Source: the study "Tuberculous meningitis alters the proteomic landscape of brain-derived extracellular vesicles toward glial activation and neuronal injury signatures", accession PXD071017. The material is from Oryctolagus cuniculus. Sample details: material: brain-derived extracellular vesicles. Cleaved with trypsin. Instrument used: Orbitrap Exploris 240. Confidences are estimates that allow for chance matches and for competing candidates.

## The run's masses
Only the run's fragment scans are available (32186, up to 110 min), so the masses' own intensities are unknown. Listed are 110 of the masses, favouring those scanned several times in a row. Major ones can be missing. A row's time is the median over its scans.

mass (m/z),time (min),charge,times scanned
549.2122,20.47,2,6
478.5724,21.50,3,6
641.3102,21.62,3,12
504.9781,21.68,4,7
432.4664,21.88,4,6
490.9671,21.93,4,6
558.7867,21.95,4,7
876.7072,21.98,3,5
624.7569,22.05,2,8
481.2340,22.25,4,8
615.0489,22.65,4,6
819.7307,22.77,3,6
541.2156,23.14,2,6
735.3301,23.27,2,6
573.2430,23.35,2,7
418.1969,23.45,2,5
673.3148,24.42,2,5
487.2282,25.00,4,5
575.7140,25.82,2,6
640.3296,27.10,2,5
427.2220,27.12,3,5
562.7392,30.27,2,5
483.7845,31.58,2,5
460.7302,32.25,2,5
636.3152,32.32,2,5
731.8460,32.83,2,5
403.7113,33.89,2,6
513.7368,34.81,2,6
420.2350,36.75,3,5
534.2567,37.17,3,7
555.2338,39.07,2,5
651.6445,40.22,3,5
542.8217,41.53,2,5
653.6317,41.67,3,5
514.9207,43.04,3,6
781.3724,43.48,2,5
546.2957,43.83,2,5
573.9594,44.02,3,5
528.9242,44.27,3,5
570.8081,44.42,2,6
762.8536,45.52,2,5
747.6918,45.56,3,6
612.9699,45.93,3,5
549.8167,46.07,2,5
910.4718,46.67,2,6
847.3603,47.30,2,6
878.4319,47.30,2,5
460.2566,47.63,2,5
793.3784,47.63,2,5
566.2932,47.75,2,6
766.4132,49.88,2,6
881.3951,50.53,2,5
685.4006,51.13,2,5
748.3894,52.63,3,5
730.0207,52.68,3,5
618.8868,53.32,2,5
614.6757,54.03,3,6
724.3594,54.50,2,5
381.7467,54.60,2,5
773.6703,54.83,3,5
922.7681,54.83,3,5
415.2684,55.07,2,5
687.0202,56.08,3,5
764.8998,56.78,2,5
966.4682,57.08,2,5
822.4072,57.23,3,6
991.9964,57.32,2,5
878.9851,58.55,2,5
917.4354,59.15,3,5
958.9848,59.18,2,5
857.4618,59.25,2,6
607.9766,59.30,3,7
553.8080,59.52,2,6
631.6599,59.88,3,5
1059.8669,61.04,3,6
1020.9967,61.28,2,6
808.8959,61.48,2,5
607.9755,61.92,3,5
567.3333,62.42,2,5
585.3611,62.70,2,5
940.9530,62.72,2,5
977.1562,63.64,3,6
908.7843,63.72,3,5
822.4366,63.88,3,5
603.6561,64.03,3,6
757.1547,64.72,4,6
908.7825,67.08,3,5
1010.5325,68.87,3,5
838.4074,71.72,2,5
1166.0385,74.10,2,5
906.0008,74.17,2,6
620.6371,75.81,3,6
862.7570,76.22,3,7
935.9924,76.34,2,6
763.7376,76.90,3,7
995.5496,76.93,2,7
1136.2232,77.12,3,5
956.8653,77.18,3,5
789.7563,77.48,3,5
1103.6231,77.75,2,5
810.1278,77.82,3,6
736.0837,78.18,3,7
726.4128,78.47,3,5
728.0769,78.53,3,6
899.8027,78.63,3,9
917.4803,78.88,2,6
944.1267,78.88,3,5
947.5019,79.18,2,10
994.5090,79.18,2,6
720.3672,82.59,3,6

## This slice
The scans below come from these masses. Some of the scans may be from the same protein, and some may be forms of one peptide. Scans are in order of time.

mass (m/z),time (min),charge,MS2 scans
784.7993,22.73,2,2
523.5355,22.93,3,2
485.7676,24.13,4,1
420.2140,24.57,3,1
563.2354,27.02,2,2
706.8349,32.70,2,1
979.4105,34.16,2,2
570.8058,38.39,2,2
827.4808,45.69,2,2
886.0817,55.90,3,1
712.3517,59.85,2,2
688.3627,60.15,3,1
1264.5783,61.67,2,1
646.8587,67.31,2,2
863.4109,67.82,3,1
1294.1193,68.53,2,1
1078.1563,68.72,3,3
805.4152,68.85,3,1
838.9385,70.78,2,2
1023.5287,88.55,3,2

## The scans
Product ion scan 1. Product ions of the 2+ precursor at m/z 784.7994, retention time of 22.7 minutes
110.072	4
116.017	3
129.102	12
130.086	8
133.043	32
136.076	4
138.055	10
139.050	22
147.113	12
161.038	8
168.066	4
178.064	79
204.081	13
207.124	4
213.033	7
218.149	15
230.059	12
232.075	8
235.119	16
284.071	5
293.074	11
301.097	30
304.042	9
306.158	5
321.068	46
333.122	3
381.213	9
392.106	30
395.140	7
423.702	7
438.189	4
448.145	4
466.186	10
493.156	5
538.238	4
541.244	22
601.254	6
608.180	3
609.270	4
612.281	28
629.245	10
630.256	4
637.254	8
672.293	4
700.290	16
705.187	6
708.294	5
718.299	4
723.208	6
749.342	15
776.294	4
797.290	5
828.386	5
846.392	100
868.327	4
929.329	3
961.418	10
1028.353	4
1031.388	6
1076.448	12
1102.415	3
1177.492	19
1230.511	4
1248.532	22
Best match: C[Carbamidomethyl]C[Carbamidomethyl]ATDDPHAC[Carbamidomethyl]YAK (firm, 99%)
From: Albumin (ALB, P49065)
Interpreted peaks: y1 at 147.11; y2 at 218.15; y3 at 381.21; y4 at 541.24; y5 at 612.28; y6 at 749.34; y7 at 846.39; y7²⁺ at 423.70; y8 at 961.42; y9 at 1076.45; y10 at 1177.49; y11 at 1248.53; b2 at 321.07; b3 at 392.11; b4 at 493.16; b5 at 608.18; b6 at 723.21; b9 at 1028.35; y1-H2O at 129.10; y1-NH3 at 130.09; y11-H2O at 1230.51; a1 at 133.04; a2 at 293.07; parent-NH3²⁺ at 776.29; internal-C[Carbamidomethyl]A-CO at 204.08; internal-PH-CO at 207.12; internal-C[Carbamidomethyl]A at 232.08; internal-PH at 235.12; internal-PHA at 306.16; internal-C[Carbamidomethyl]AT at 333.12; internal-AC[Carbamidomethyl]Y at 395.14; internal-PHAC[Carbamidomethyl] at 466.19; internal-PHAC[Carbamidomethyl]YA at 700.29; Imm-H at 110.07; Imm-Y at 136.08

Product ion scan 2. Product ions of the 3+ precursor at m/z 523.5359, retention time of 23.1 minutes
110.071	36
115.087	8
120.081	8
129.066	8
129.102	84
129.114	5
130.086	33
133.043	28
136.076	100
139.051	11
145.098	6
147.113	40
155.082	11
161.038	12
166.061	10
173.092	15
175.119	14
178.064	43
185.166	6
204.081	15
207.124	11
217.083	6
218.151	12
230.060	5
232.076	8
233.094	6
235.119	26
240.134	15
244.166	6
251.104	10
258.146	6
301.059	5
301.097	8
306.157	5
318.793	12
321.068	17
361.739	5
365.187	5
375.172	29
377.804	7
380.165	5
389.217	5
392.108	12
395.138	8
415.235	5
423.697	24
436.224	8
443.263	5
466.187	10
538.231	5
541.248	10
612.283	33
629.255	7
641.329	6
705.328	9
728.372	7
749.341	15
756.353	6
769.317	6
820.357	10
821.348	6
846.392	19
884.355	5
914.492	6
Same neutral mass as scan 1, at another charge and at about the same time. The peaks in common include that scan's b3, y1, y2, y4, y5, y6, y7 and y7²⁺.
Best match: C[Carbamidomethyl]C[Carbamidomethyl]ATDDPHAC[Carbamidomethyl]YAK (firm, 99%)
From: Albumin (ALB, P49065)
Interpreted peaks: y1 at 147.11; y2 at 218.15; y4 at 541.25; y5 at 612.28; y6 at 749.34; y6²⁺ at 375.17; y7 at 846.39; y7²⁺ at 423.70; b2 at 321.07; b3 at 392.11; y1-H2O at 129.10; y1-NH3 at 130.09; a1 at 133.04; internal-AT-CO at 145.10; internal-AT-H2O at 155.08; internal-AT at 173.09; internal-C[Carbamidomethyl]A-CO at 204.08; internal-PH-CO at 207.12; internal-TD at 217.08; internal-C[Carbamidomethyl]A at 232.08; internal-PH at 235.12; internal-PHA at 306.16; internal-AC[Carbamidomethyl]Y at 395.14; internal-PHAC[Carbamidomethyl] at 466.19; internal-PHAC[Carbamidomethyl]Y at 629.26; Imm-H at 110.07; Imm-Y at 136.08

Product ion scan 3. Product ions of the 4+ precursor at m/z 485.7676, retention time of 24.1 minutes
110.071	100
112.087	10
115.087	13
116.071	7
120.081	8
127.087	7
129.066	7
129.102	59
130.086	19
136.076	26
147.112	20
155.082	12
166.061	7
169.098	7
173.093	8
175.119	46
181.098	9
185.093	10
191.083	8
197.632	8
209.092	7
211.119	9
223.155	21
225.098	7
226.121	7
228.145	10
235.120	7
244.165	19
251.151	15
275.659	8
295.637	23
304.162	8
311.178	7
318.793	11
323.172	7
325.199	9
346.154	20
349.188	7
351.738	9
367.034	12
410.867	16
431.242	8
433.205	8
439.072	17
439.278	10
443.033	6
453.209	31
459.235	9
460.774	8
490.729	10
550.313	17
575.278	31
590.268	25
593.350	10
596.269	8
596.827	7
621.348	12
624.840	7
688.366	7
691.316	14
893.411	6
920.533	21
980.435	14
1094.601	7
Best match: ARPPQAAGPSSPQRPPTPK (firm, 99%)
From: DNA repair protein XRCC1 (XRCC1, A0A5F9D9N6)
Interpreted peaks: y1 at 147.11; y2 at 244.17; y8 at 920.53; y8²⁺ at 460.77; y10 at 1094.60; y12²⁺ at 624.84; b2 at 228.15; b3 at 325.20; b5 at 550.31; b5²⁺ at 275.66; b6 at 621.35; b6²⁺ at 311.18; y1-H2O at 129.10; y1-NH3 at 130.09; b2-NH3 at 211.12; a6 at 593.35; Imm-R-NH3 at 112.09

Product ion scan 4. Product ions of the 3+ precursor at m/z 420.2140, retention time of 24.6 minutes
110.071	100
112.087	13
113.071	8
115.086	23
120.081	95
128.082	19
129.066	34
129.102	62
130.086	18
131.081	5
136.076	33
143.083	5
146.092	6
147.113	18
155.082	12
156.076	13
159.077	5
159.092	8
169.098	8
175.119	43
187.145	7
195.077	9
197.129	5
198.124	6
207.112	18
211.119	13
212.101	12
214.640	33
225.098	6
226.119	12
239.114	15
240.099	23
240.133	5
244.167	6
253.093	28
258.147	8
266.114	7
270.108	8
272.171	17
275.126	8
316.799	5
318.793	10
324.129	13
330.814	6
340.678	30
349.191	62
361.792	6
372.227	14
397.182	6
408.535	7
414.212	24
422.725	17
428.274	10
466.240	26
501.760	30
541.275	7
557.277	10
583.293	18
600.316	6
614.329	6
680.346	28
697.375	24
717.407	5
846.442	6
Best match: QQASFPGDRPR (firm, 99%)
From: Neurofascin (NFASC, G1T9B9)
Interpreted peaks: y1 at 175.12; y2 at 272.17; y3 at 428.27; y3²⁺ at 214.64; y5 at 600.32; y6 at 697.38; y6²⁺ at 349.19; y7²⁺ at 422.73; y8²⁺ at 466.24; y9²⁺ at 501.76; y5-NH3 at 583.29; y6-NH3 at 680.35; y6-NH3²⁺ at 340.68; y10-NH3²⁺ at 557.28; b2-H2O at 239.11; b2-NH3 at 240.10; b4-H2O at 397.18; parent-H2O³⁺ at 414.21; internal-AS-CO at 131.08; internal-PG at 155.08; internal-AS at 159.08; internal-PGD at 270.11; Imm-R-NH3 at 112.09; Imm-F at 120.08

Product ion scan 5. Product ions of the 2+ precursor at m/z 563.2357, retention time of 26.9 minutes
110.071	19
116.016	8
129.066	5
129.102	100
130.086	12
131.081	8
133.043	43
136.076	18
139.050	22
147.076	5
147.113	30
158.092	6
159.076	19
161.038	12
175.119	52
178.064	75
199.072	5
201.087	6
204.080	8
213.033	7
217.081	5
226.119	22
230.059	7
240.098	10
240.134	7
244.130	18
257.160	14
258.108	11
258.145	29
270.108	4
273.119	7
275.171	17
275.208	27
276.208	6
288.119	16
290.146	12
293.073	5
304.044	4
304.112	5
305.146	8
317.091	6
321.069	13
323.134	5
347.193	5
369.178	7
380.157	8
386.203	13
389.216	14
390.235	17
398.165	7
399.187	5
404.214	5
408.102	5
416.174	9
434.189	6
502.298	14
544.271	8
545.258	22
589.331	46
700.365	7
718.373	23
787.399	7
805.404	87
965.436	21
Best match: C[Carbamidomethyl]C[Carbamidomethyl]SESLVDR (firm, 99%)
From: Albumin (ALB, P49065)
Interpreted peaks: y1 at 175.12; y2 at 290.15; y3 at 389.22; y4 at 502.30; y5 at 589.33; y6 at 718.37; y7 at 805.40; y8 at 965.44; b2 at 321.07; b3 at 408.10; y1-NH3 at 158.09; y2-NH3 at 273.12; y6-H2O at 700.37; y7-H2O at 787.40; a1 at 133.04; a2 at 293.07; internal-SES at 304.11

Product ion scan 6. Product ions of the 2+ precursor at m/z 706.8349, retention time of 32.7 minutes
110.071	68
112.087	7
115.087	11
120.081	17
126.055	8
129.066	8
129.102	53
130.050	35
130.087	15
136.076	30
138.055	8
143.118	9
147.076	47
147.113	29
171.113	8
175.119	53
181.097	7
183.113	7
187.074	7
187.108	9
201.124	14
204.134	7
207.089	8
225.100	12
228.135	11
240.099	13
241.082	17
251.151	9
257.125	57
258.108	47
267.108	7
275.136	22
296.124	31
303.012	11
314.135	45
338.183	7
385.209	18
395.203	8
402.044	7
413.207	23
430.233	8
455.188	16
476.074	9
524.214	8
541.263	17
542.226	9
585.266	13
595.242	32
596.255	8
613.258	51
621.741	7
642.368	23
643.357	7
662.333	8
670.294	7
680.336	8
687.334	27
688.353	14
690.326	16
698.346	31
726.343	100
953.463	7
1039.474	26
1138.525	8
Best match: HSTESALPTDVQQ (firm, 99%)
From: Protein Hook homolog 3 (HOOK3, G1SFC5)
Interpreted peaks: y1 at 147.08; y2 at 275.14; y6 at 687.33; b2 at 225.10; b4 at 455.19; b5 at 542.23; b6 at 613.26; b7 at 726.34; b10 at 1039.47; b11 at 1138.53; y1-H2O at 129.07; y1-NH3 at 130.05; y2-H2O at 257.13; y2-NH3 at 258.11; y6-NH3 at 670.29; b2-H2O at 207.09; b5-H2O at 524.21; b6-H2O at 595.24; a6 at 585.27; a7 at 698.35; internal-VQ at 228.14; internal-PTD-H2O at 296.12; internal-PTD at 314.14; internal-PTDV at 413.21; internal-PTDVQ at 541.26; Imm-H at 110.07

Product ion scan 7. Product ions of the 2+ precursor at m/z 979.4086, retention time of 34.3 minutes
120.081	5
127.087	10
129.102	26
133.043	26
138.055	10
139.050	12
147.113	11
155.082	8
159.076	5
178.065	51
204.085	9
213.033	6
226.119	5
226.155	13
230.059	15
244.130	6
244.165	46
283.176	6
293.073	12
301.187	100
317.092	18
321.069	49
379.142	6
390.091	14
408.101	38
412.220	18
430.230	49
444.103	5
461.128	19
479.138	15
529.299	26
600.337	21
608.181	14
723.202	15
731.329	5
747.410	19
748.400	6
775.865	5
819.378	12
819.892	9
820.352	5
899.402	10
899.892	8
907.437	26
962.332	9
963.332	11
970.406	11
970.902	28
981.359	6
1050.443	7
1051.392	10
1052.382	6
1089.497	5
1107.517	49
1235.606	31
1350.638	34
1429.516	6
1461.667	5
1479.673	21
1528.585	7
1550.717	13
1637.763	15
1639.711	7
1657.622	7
Best match: C[Carbamidomethyl]C[Carbamidomethyl]SAEDKEAC[Carbamidomethyl]FAVEGPK (firm, 99%)
From: Albumin (ALB, P49065)
Interpreted peaks: y1 at 147.11; y2 at 244.17; y3 at 301.19; y4 at 430.23; y5 at 529.30; y6 at 600.34; y7 at 747.41; y8 at 907.44; y10 at 1107.52; y11 at 1235.61; y12 at 1350.64; y13 at 1479.67; y14 at 1550.72; y14²⁺ at 775.87; y15 at 1637.76; y15²⁺ at 819.38; y16²⁺ at 899.40; b2 at 321.07; b3 at 408.10; b4 at 479.14; b5 at 608.18; b6 at 723.20; b9 at 1051.39; b12 at 1429.52; b13 at 1528.59; b14 at 1657.62; y1-H2O at 129.10; y2-H2O at 226.16; y3-H2O at 283.18; y4-H2O at 412.22; y10-H2O at 1089.50; y13-H2O at 1461.67; b3-H2O at 390.09; b4-H2O at 461.13; b8-H2O at 962.33; a1 at 133.04; a2 at 293.07; parent-H2O²⁺ at 970.41; parent-NH3²⁺ at 970.90; internal-GP-CO at 127.09; internal-GP at 155.08; internal-SA at 159.08; internal-DK at 244.13; internal-AC[Carbamidomethyl]F at 379.14; Imm-F at 120.08; b8-H2O iso1 at 963.33

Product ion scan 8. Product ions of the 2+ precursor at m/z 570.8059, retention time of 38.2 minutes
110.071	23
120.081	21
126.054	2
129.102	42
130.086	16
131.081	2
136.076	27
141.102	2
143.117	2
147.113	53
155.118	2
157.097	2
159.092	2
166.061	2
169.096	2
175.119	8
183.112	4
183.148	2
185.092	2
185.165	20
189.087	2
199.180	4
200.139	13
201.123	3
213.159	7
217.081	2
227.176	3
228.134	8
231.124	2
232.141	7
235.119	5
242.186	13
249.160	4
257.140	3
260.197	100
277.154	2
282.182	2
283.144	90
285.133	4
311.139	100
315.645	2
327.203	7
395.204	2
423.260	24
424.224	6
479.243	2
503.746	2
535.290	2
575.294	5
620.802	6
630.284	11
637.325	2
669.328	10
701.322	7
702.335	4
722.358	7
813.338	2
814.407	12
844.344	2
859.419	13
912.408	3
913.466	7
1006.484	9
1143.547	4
Best match: NLVLAPGEDGR (good, 90%)
From: Neurofascin (NFASC, G1T9B9)
Interpreted peaks: y1 at 175.12; y2 at 232.14; y6 at 630.28; y6²⁺ at 315.65; y7 at 701.32; y8 at 814.41; y9 at 913.47; b2 at 228.13; b3 at 327.20; b4-NH3 at 423.26; a2 at 200.14
Another precursor seems to contribute: VLSAPPHFHFGQTNR [z=3] - b2 at 213.16; y5 at 575.29; y6 at 722.36; y7 at 859.42; y8 at 1006.48; y9 at 1143.55

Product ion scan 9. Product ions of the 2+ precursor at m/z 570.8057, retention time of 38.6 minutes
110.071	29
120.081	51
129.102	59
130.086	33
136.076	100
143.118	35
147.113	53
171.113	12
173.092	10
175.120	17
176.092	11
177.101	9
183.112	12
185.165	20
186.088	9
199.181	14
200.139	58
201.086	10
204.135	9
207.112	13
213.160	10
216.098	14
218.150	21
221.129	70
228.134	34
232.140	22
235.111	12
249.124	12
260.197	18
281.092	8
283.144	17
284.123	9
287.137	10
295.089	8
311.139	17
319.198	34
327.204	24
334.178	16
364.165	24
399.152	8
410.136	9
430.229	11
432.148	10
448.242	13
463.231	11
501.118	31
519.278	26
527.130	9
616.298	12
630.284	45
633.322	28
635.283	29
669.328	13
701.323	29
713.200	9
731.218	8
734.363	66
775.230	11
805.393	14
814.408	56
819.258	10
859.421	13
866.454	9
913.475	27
Same precursor as scan 8 and at about the same time. Shared peaks include that scan's b2, b3, y1, y2, y6, y7, y8 and y9.
Best match: NLVLAPGEDGR (firm, 99%)
From: Neurofascin (NFASC, G1T9B9)
Interpreted peaks: y1 at 175.12; y2 at 232.14; y6 at 630.28; y7 at 701.32; y8 at 814.41; y9 at 913.48; b2 at 228.13; b3 at 327.20; y9-H2O²⁺ at 448.24; a2 at 200.14; internal-PGE at 284.12; internal-PGED at 399.15
Another precursor seems to contribute: GIYAVGDVC[Carbamidomethyl]GK [z=2] - y1 at 147.11; b2 at 171.11; y2 at 204.14; b3 at 334.18; y3 at 364.17; y4 at 463.23; y6 at 635.28; y8 at 805.39

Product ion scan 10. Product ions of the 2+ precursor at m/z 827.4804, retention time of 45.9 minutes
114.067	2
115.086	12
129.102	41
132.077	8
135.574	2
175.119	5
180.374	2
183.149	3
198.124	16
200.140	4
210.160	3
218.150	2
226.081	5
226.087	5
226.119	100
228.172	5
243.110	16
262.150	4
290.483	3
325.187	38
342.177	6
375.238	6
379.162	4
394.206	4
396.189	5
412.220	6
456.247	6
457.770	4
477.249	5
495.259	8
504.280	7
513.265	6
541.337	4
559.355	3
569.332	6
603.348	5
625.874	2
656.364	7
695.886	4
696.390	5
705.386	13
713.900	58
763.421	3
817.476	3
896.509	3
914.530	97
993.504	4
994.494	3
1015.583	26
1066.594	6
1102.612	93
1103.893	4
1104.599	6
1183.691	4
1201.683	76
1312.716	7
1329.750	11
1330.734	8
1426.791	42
Best match: KVPQVSTPTLVEISR (firm, 99%)
From: Albumin (ALB, P49065)
Interpreted peaks: y1 at 175.12; y2 at 262.15; y3 at 375.24; y4 at 504.28; y5 at 603.35; y7 at 817.48; y8 at 914.53; y8²⁺ at 457.77; y9 at 1015.58; y10 at 1102.61; y11 at 1201.68; y12 at 1329.75; y13 at 1426.79; y13²⁺ at 713.90; b2 at 228.17; y8-H2O at 896.51; y12-NH3 at 1312.72; y12-H2O²⁺ at 656.36; y13-NH3²⁺ at 705.39; b2-H2O at 210.16; internal-PQ-CO at 198.12; internal-PQ at 226.12; internal-VPQ at 325.19; internal-PQVS at 412.22; internal-PQVST at 513.27

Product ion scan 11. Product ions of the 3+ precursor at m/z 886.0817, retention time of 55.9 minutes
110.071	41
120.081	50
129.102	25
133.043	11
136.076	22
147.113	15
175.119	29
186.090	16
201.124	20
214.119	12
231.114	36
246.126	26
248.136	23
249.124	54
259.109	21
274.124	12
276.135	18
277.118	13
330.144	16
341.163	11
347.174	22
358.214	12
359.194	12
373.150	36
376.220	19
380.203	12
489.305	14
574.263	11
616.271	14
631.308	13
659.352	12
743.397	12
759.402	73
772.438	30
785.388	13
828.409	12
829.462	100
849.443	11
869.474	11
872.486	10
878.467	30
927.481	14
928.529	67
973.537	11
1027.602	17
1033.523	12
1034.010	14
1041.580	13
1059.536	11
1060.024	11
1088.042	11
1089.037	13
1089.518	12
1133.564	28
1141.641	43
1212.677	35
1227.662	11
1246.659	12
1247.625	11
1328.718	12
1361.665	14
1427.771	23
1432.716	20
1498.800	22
Best match: EFNAETFTFHADIC[Carbamidomethyl]TLPETERK (firm, 99%)
From: Albumin (ALB, P49065)
Interpreted peaks: y1 at 147.11; y6 at 759.40; y6²⁺ at 380.20; y7 at 872.49; y8 at 973.54; y9 at 1133.56; y10 at 1246.66; y11 at 1361.67; y12 at 1432.72; y13²⁺ at 785.39; b2 at 277.12; y1-H2O at 129.10; y18-H2O²⁺ at 1089.04; y18-NH3²⁺ at 1089.52; b2-H2O at 259.11; b3-H2O at 373.15; a2 at 249.12; Imm-H at 110.07; Imm-F at 120.08; Imm-C(cam) at 133.04

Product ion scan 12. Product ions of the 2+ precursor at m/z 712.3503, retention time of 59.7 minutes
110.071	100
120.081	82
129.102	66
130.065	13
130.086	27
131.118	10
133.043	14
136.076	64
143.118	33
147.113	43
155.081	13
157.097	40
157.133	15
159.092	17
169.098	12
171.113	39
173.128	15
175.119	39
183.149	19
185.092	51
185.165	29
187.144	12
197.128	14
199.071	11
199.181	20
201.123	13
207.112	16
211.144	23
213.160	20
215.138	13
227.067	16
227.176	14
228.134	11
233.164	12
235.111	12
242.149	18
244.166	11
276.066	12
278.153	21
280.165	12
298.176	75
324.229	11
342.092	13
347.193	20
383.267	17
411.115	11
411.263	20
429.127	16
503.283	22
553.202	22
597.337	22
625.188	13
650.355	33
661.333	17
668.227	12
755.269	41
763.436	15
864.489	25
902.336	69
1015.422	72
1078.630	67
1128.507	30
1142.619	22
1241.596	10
Best match: EDDSLTIFGVAEK (firm, 99%)
From: Neurofascin (NFASC, G1T9B9)
Interpreted peaks: y1 at 147.11; y3 at 347.19; y5 at 503.28; y6 at 650.36; y7 at 763.44; y8 at 864.49; y1-H2O at 129.10; y1-NH3 at 130.09; b2-H2O at 227.07; b3-H2O at 342.09; b4-H2O at 429.13; Imm-F at 120.08

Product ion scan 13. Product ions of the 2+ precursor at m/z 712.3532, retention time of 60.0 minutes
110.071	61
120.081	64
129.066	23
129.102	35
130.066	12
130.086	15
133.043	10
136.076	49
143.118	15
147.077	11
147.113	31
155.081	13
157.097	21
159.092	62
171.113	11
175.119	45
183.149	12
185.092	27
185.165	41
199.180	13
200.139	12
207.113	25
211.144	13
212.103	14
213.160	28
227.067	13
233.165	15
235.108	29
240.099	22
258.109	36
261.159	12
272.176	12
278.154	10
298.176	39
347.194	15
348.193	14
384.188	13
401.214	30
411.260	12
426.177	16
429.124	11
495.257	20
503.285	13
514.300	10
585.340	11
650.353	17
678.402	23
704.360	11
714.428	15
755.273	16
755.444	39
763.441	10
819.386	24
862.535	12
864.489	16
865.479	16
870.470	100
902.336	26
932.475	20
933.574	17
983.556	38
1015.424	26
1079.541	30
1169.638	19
Same precursor as scan 12 and at about the same time. Shared peaks include scan 12's y1, y3, y5, y6, y7 and y8.
Best match: EDDSLTIFGVAEK (good, 90%)
From: Neurofascin (NFASC, G1T9B9)
Interpreted peaks: y1 at 147.11; y3 at 347.19; y5 at 503.29; y6 at 650.35; y7 at 763.44; y8 at 864.49; y1-H2O at 129.10; y1-NH3 at 130.09; b2-H2O at 227.07; b4-H2O at 429.12; Imm-F at 120.08

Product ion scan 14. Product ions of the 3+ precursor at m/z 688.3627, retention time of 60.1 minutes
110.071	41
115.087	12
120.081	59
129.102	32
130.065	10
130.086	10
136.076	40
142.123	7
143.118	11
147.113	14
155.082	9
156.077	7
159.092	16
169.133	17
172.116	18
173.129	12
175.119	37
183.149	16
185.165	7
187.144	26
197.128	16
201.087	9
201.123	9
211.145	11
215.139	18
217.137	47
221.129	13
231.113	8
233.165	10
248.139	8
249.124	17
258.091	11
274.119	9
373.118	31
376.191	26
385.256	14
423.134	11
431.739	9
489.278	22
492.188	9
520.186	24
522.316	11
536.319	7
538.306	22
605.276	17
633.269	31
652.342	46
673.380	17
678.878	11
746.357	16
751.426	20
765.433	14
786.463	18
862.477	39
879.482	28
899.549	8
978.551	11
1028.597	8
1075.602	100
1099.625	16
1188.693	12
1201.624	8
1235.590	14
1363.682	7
Best match: LTVSWLKDEEPLYISNR (firm, 99%)
From: Neurofascin (NFASC, G1T9B9)
Interpreted peaks: y1 at 175.12; y3 at 376.19; y4 at 489.28; y5 at 652.34; y6 at 765.43; y7 at 862.48; y7²⁺ at 431.74; y10 at 1235.59; y11 at 1363.68; b2 at 215.14; b2-H2O at 197.13; a2 at 187.14; Imm-Y at 136.08; Imm-W at 159.09
Another precursor seems to contribute: MIPC[Carbamidomethyl]DFLIPVQTQHPIR [z=3] - y3 at 385.26; y4 at 522.32; y6 at 751.43; y7 at 879.48; y8 at 978.55; y9 at 1075.60; y10 at 1188.69

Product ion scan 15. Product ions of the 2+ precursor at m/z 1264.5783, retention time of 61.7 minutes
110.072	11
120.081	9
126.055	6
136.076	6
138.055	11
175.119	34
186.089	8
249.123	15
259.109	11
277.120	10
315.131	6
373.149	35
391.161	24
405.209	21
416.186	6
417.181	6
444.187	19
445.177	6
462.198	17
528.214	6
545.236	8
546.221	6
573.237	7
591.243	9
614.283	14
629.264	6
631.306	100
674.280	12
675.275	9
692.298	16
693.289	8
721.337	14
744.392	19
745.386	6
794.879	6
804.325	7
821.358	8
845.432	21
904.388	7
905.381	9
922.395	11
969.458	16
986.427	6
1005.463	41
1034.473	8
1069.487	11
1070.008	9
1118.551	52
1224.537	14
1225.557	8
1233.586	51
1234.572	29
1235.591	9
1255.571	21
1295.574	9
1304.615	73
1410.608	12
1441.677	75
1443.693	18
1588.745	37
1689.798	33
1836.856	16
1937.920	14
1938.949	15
Relative to scan 11, the neutral mass is about 128.08 Da lighter. Recurring here: scan 11's b2. Moved by the same mass: that scan's y6 to 631.31 (y5 here), y7 to 744.39 (y6 here), y9 to 1005.46 (y8 here), y11 to 1233.59 (y10 here), y12 to 1304.62 (y11 here).
Best match: EFNAETFTFHADIC[Carbamidomethyl]TLPETER (firm, 99%)
From: Albumin (ALB, P49065)
Interpreted peaks: y1 at 175.12; y3 at 405.21; y5 at 631.31; y6 at 744.39; y7 at 845.43; y8 at 1005.46; y9 at 1118.55; y10 at 1233.59; y11 at 1304.62; y12 at 1441.68; y12²⁺ at 721.34; y13 at 1588.75; y13²⁺ at 794.88; y14 at 1689.80; y15 at 1836.86; y16 at 1937.92; y16²⁺ at 969.46; y18²⁺ at 1069.49; b2 at 277.12; b3 at 391.16; b4 at 462.20; b5 at 591.24; b6 at 692.30; b10 at 1224.54; b11 at 1295.57; b12 at 1410.61; y5-NH3 at 614.28; b2-H2O at 259.11; b3-H2O at 373.15; b4-H2O at 444.19; b4-NH3 at 445.18; b5-H2O at 573.24; b6-H2O at 674.28; b6-NH3 at 675.28; b7-H2O at 821.36; b8-H2O at 922.40; a2 at 249.12; parent-H2O²⁺ at 1255.57; internal-NA at 186.09; internal-NAE at 315.13; Imm-H at 110.07; Imm-F at 120.08

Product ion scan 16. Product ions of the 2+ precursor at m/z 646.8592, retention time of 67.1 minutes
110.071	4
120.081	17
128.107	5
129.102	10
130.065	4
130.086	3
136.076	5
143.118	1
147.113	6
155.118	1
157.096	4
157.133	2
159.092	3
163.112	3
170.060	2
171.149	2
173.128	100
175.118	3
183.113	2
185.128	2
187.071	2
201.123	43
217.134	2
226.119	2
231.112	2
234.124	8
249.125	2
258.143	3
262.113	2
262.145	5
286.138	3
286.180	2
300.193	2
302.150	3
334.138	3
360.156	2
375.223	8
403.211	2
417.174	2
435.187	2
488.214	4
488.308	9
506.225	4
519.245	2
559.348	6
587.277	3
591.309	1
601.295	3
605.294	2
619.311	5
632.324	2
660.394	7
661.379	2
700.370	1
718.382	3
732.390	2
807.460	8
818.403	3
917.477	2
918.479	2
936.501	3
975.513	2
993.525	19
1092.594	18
Best match: TVVGEFTALLDK (firm, 99%)
From: Albumin (ALB, P49065)
Interpreted peaks: y1 at 147.11; y3 at 375.22; y4 at 488.31; y5 at 559.35; y6 at 660.39; y7 at 807.46; y8 at 936.50; y9 at 993.53; y10 at 1092.59; b2 at 201.12; b3 at 300.19; y1-H2O at 129.10; y1-NH3 at 130.09; y9-H2O at 975.51; b2-H2O at 183.11; a2 at 173.13; internal-VG at 157.10; internal-AL-CO at 157.13; internal-AL at 185.13; internal-GE at 187.07; internal-FT-H2O at 231.11; internal-FT at 249.13; internal-VGE at 286.14; internal-GEF at 334.14; internal-GEFT at 435.19; Imm-F at 120.08

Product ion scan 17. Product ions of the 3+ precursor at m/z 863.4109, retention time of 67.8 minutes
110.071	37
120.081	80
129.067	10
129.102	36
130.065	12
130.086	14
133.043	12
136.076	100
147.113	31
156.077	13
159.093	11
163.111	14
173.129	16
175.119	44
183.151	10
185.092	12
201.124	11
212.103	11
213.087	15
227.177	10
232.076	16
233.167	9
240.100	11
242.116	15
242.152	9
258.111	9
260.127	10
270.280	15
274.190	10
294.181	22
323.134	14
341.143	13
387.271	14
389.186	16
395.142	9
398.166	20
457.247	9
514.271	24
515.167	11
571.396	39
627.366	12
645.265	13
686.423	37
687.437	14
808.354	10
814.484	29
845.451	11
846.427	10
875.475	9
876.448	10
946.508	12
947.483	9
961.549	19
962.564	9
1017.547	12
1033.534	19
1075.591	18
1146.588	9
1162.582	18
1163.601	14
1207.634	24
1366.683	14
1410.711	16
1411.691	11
Best match: QNC[Carbamidomethyl]ELYEQLGDYNFQN[Deamidated]ALLVR (firm, 99%)
From: Albumin (ALB, P49065)
Interpreted peaks: y1 at 175.12; y2 at 274.19; y3 at 387.27; y5 at 571.40; y6 at 686.42; y7 at 814.48; y8 at 961.55; y9 at 1075.59; y12 at 1410.71; b5 at 645.27; Imm-F at 120.08; Imm-C(cam) at 133.04; Imm-Y at 136.08

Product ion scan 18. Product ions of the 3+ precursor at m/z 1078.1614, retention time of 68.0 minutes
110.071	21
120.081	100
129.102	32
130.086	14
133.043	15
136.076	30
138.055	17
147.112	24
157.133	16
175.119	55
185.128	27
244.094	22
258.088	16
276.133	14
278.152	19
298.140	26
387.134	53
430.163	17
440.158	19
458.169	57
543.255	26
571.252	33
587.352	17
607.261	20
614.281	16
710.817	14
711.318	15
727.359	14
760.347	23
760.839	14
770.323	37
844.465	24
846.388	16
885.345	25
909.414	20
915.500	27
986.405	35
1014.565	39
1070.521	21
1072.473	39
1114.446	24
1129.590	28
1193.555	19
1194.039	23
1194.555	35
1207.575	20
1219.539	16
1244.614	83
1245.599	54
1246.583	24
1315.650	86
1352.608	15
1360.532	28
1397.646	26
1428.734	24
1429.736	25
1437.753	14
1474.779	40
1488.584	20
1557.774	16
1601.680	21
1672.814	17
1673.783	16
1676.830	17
Best match: VSQGHNGDLYFSNVILQDMQTDYSC[Carbamidomethyl]NAR (good, 90%)
From: Neurofascin (NFASC, G1T9B9)
Interpreted peaks: y1 at 175.12; y5 at 607.26; y6 at 770.32; y7 at 885.35; y8 at 986.41; y9 at 1114.45; y11 at 1360.53; y12 at 1488.58; y13 at 1601.68; y20²⁺ at 1219.54; b3-NH3 at 298.14; parent-NH3³⁺ at 1072.47; Imm-H at 110.07; Imm-F at 120.08; Imm-C(cam) at 133.04; Imm-Y at 136.08

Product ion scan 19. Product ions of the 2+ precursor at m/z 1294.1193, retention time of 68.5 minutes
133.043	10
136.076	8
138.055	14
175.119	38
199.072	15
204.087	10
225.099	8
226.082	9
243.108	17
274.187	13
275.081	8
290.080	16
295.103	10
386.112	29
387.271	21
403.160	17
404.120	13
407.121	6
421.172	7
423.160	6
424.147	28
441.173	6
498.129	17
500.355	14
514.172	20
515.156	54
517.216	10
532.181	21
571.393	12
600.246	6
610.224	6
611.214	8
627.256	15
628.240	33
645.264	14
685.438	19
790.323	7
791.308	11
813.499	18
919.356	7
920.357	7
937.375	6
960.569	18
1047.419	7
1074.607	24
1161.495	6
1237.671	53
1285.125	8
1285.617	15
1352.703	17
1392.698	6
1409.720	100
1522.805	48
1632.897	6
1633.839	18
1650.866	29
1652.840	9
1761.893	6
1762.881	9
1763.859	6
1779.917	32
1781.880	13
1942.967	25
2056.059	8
Relative to scan 17, the neutral mass is about 0.99 Da lighter. The peaks in common include scan 17's b5, y1, y2, y3 and y5. Shifted by that mass: scan 17's y6 to 685.44, y7 to 813.50, y8 to 960.57, y9 to 1074.61, y12 to 1409.72.
Best match: QNC[Carbamidomethyl]ELYEQLGDYNFQNALLVR (firm, 99%)
From: Albumin (ALB, P49065)
Interpreted peaks: y1 at 175.12; y2 at 274.19; y3 at 387.27; y4 at 500.36; y5 at 571.39; y6 at 685.44; y7 at 813.50; y8 at 960.57; y9 at 1074.61; y10 at 1237.67; y11 at 1352.70; y12 at 1409.72; y13 at 1522.81; y14 at 1650.87; y15 at 1779.92; y16 at 1942.97; y17 at 2056.06; b2 at 243.11; b4 at 532.18; b5 at 645.26; b7 at 937.38; y12-NH3 at 1392.70; y14-NH3 at 1633.84; y15-H2O at 1761.89; y15-NH3 at 1762.88; b2-H2O at 225.10; b2-NH3 at 226.08; b3-NH3 at 386.11; b4-H2O at 514.17; b4-NH3 at 515.16; b5-H2O at 627.26; b5-NH3 at 628.24; b6-H2O at 790.32; b6-NH3 at 791.31; b7-H2O at 919.36; b7-NH3 at 920.36; b8-H2O at 1047.42; b9-NH3 at 1161.50; parent-H2O²⁺ at 1285.13; parent-NH3²⁺ at 1285.62; internal-NC[Carbamidomethyl] at 275.08; internal-C[Carbamidomethyl]E at 290.08; internal-YEQ-H2O at 403.16; internal-YEQ at 421.17; Imm-C(cam) at 133.04; Imm-Y at 136.08

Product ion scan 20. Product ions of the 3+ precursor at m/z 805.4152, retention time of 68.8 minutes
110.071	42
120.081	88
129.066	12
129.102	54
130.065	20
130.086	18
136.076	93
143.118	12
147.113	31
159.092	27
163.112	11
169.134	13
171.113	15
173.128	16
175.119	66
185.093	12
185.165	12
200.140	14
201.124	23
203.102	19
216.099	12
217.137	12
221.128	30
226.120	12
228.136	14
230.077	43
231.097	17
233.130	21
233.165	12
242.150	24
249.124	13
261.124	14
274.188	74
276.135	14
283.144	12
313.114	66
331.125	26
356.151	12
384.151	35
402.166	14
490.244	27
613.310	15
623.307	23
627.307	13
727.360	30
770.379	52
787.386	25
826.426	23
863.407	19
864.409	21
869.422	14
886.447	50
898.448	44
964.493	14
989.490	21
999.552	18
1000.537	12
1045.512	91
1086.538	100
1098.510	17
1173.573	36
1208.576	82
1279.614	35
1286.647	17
Best match: FPGNVNSAVLQLSPYVNYQFR via the M+1 peak (firm, 98%)
From: Neurofascin (NFASC, G1T9B9)
Interpreted peaks: y1 at 175.12; y4 at 613.31; y5 at 727.36; y6 at 826.43; y7 at 989.49; y8 at 1086.54; y9 at 1173.57; y10 at 1286.65; b8 at 787.39; b9 at 886.45; b9-NH3 at 869.42; a2 at 217.14; Imm-F at 120.08; Imm-Y at 136.08

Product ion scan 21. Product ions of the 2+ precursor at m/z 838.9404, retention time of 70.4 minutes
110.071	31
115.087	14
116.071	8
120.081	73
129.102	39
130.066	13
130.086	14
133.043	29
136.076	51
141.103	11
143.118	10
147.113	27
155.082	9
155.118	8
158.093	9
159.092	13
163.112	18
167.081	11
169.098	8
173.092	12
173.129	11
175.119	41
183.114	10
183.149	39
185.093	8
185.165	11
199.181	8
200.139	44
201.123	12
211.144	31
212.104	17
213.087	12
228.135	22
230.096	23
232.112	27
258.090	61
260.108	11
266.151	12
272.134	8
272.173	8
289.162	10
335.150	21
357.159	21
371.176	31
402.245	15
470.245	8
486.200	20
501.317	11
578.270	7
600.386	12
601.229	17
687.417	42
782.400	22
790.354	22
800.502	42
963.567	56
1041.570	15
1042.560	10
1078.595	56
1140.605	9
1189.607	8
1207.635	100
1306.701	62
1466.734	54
Best match: LPC[Carbamidomethyl]VEDYLSVVLNR (firm, 99%)
From: Albumin (ALB, P49065)
Interpreted peaks: y1 at 175.12; y2 at 289.16; y3 at 402.25; y4 at 501.32; y5 at 600.39; y6 at 687.42; y7 at 800.50; y8 at 963.57; y9 at 1078.60; y10 at 1207.64; y11 at 1306.70; y12 at 1466.73; y13²⁺ at 782.40; b2 at 211.14; b3 at 371.18; b4 at 470.25; y1-NH3 at 158.09; y2-NH3 at 272.13; a2 at 183.15; internal-LS-CO at 173.13; internal-LS-H2O at 183.11; internal-LN-CO at 200.14; internal-LS at 201.12; internal-LN at 228.14; internal-PC[Carbamidomethyl]-CO at 230.10; internal-C[Carbamidomethyl]V-CO at 232.11; internal-PC[Carbamidomethyl] at 258.09; internal-C[Carbamidomethyl]V at 260.11; internal-PC[Carbamidomethyl]V at 357.16; internal-PC[Carbamidomethyl]VE at 486.20; internal-PC[Carbamidomethyl]VED at 601.23; Imm-C(cam) at 133.04; Imm-Y at 136.08

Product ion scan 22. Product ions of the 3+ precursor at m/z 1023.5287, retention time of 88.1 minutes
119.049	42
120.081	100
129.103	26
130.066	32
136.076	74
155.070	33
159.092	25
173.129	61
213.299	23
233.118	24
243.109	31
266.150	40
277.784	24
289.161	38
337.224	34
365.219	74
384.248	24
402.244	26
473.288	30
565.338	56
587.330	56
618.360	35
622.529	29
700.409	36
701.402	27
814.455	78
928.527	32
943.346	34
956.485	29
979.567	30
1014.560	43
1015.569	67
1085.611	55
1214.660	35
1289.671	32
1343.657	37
Best match: no peptide assigned

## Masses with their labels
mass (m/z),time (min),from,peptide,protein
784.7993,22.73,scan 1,C[Carbamidomethyl]C[Carbamidomethyl]ATDDPHAC[Carbamidomethyl]YAK,ALB
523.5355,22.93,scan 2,C[Carbamidomethyl]C[Carbamidomethyl]ATDDPHAC[Carbamidomethyl]YAK,ALB
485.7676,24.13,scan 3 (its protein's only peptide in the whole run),ARPPQAAGPSSPQRPPTPK,XRCC1 (rests on one peptide)
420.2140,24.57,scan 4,QQASFPGDRPR,NFASC
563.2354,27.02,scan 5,C[Carbamidomethyl]C[Carbamidomethyl]SESLVDR,ALB
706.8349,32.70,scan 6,HSTESALPTDVQQ,HOOK3
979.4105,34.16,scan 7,C[Carbamidomethyl]C[Carbamidomethyl]SAEDKEAC[Carbamidomethyl]FAVEGPK,ALB
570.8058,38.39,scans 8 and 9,NLVLAPGEDGR,NFASC
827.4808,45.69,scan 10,KVPQVSTPTLVEISR,ALB
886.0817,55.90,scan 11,EFNAETFTFHADIC[Carbamidomethyl]TLPETERK,ALB
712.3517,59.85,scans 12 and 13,EDDSLTIFGVAEK,NFASC
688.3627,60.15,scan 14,LTVSWLKDEEPLYISNR,NFASC
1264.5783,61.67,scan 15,EFNAETFTFHADIC[Carbamidomethyl]TLPETER,ALB
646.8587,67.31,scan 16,TVVGEFTALLDK,ALB
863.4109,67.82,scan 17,QNC[Carbamidomethyl]ELYEQLGDYNFQN[Deamidated]ALLVR,ALB
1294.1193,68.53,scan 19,QNC[Carbamidomethyl]ELYEQLGDYNFQNALLVR,ALB
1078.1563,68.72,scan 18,VSQGHNGDLYFSNVILQDMQTDYSC[Carbamidomethyl]NAR,NFASC
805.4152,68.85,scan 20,FPGNVNSAVLQLSPYVNYQFR via the M+1 peak,NFASC
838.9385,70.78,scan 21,LPC[Carbamidomethyl]VEDYLSVVLNR,ALB
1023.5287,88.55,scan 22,unassigned,-

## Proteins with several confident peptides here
- Scans 1, 2, 5, 7, 10, 11, 15, 16, 17, 19 and 21: 9 peptides of Albumin (ALB, P49065). These scans cover residues 384-396, 414-434, 438-452, 470-483, 500-508, 525-546 and 570-598 of its 608 residues.
- Scans 4, 8, 9, 12, 13, 14, 18 and 20: 6 peptides of Neurofascin (NFASC, G1T9B9). These scans cover residues 246-273, 419-429, 627-643, 647-659, 740-760 and 941-951 of its 1331 residues.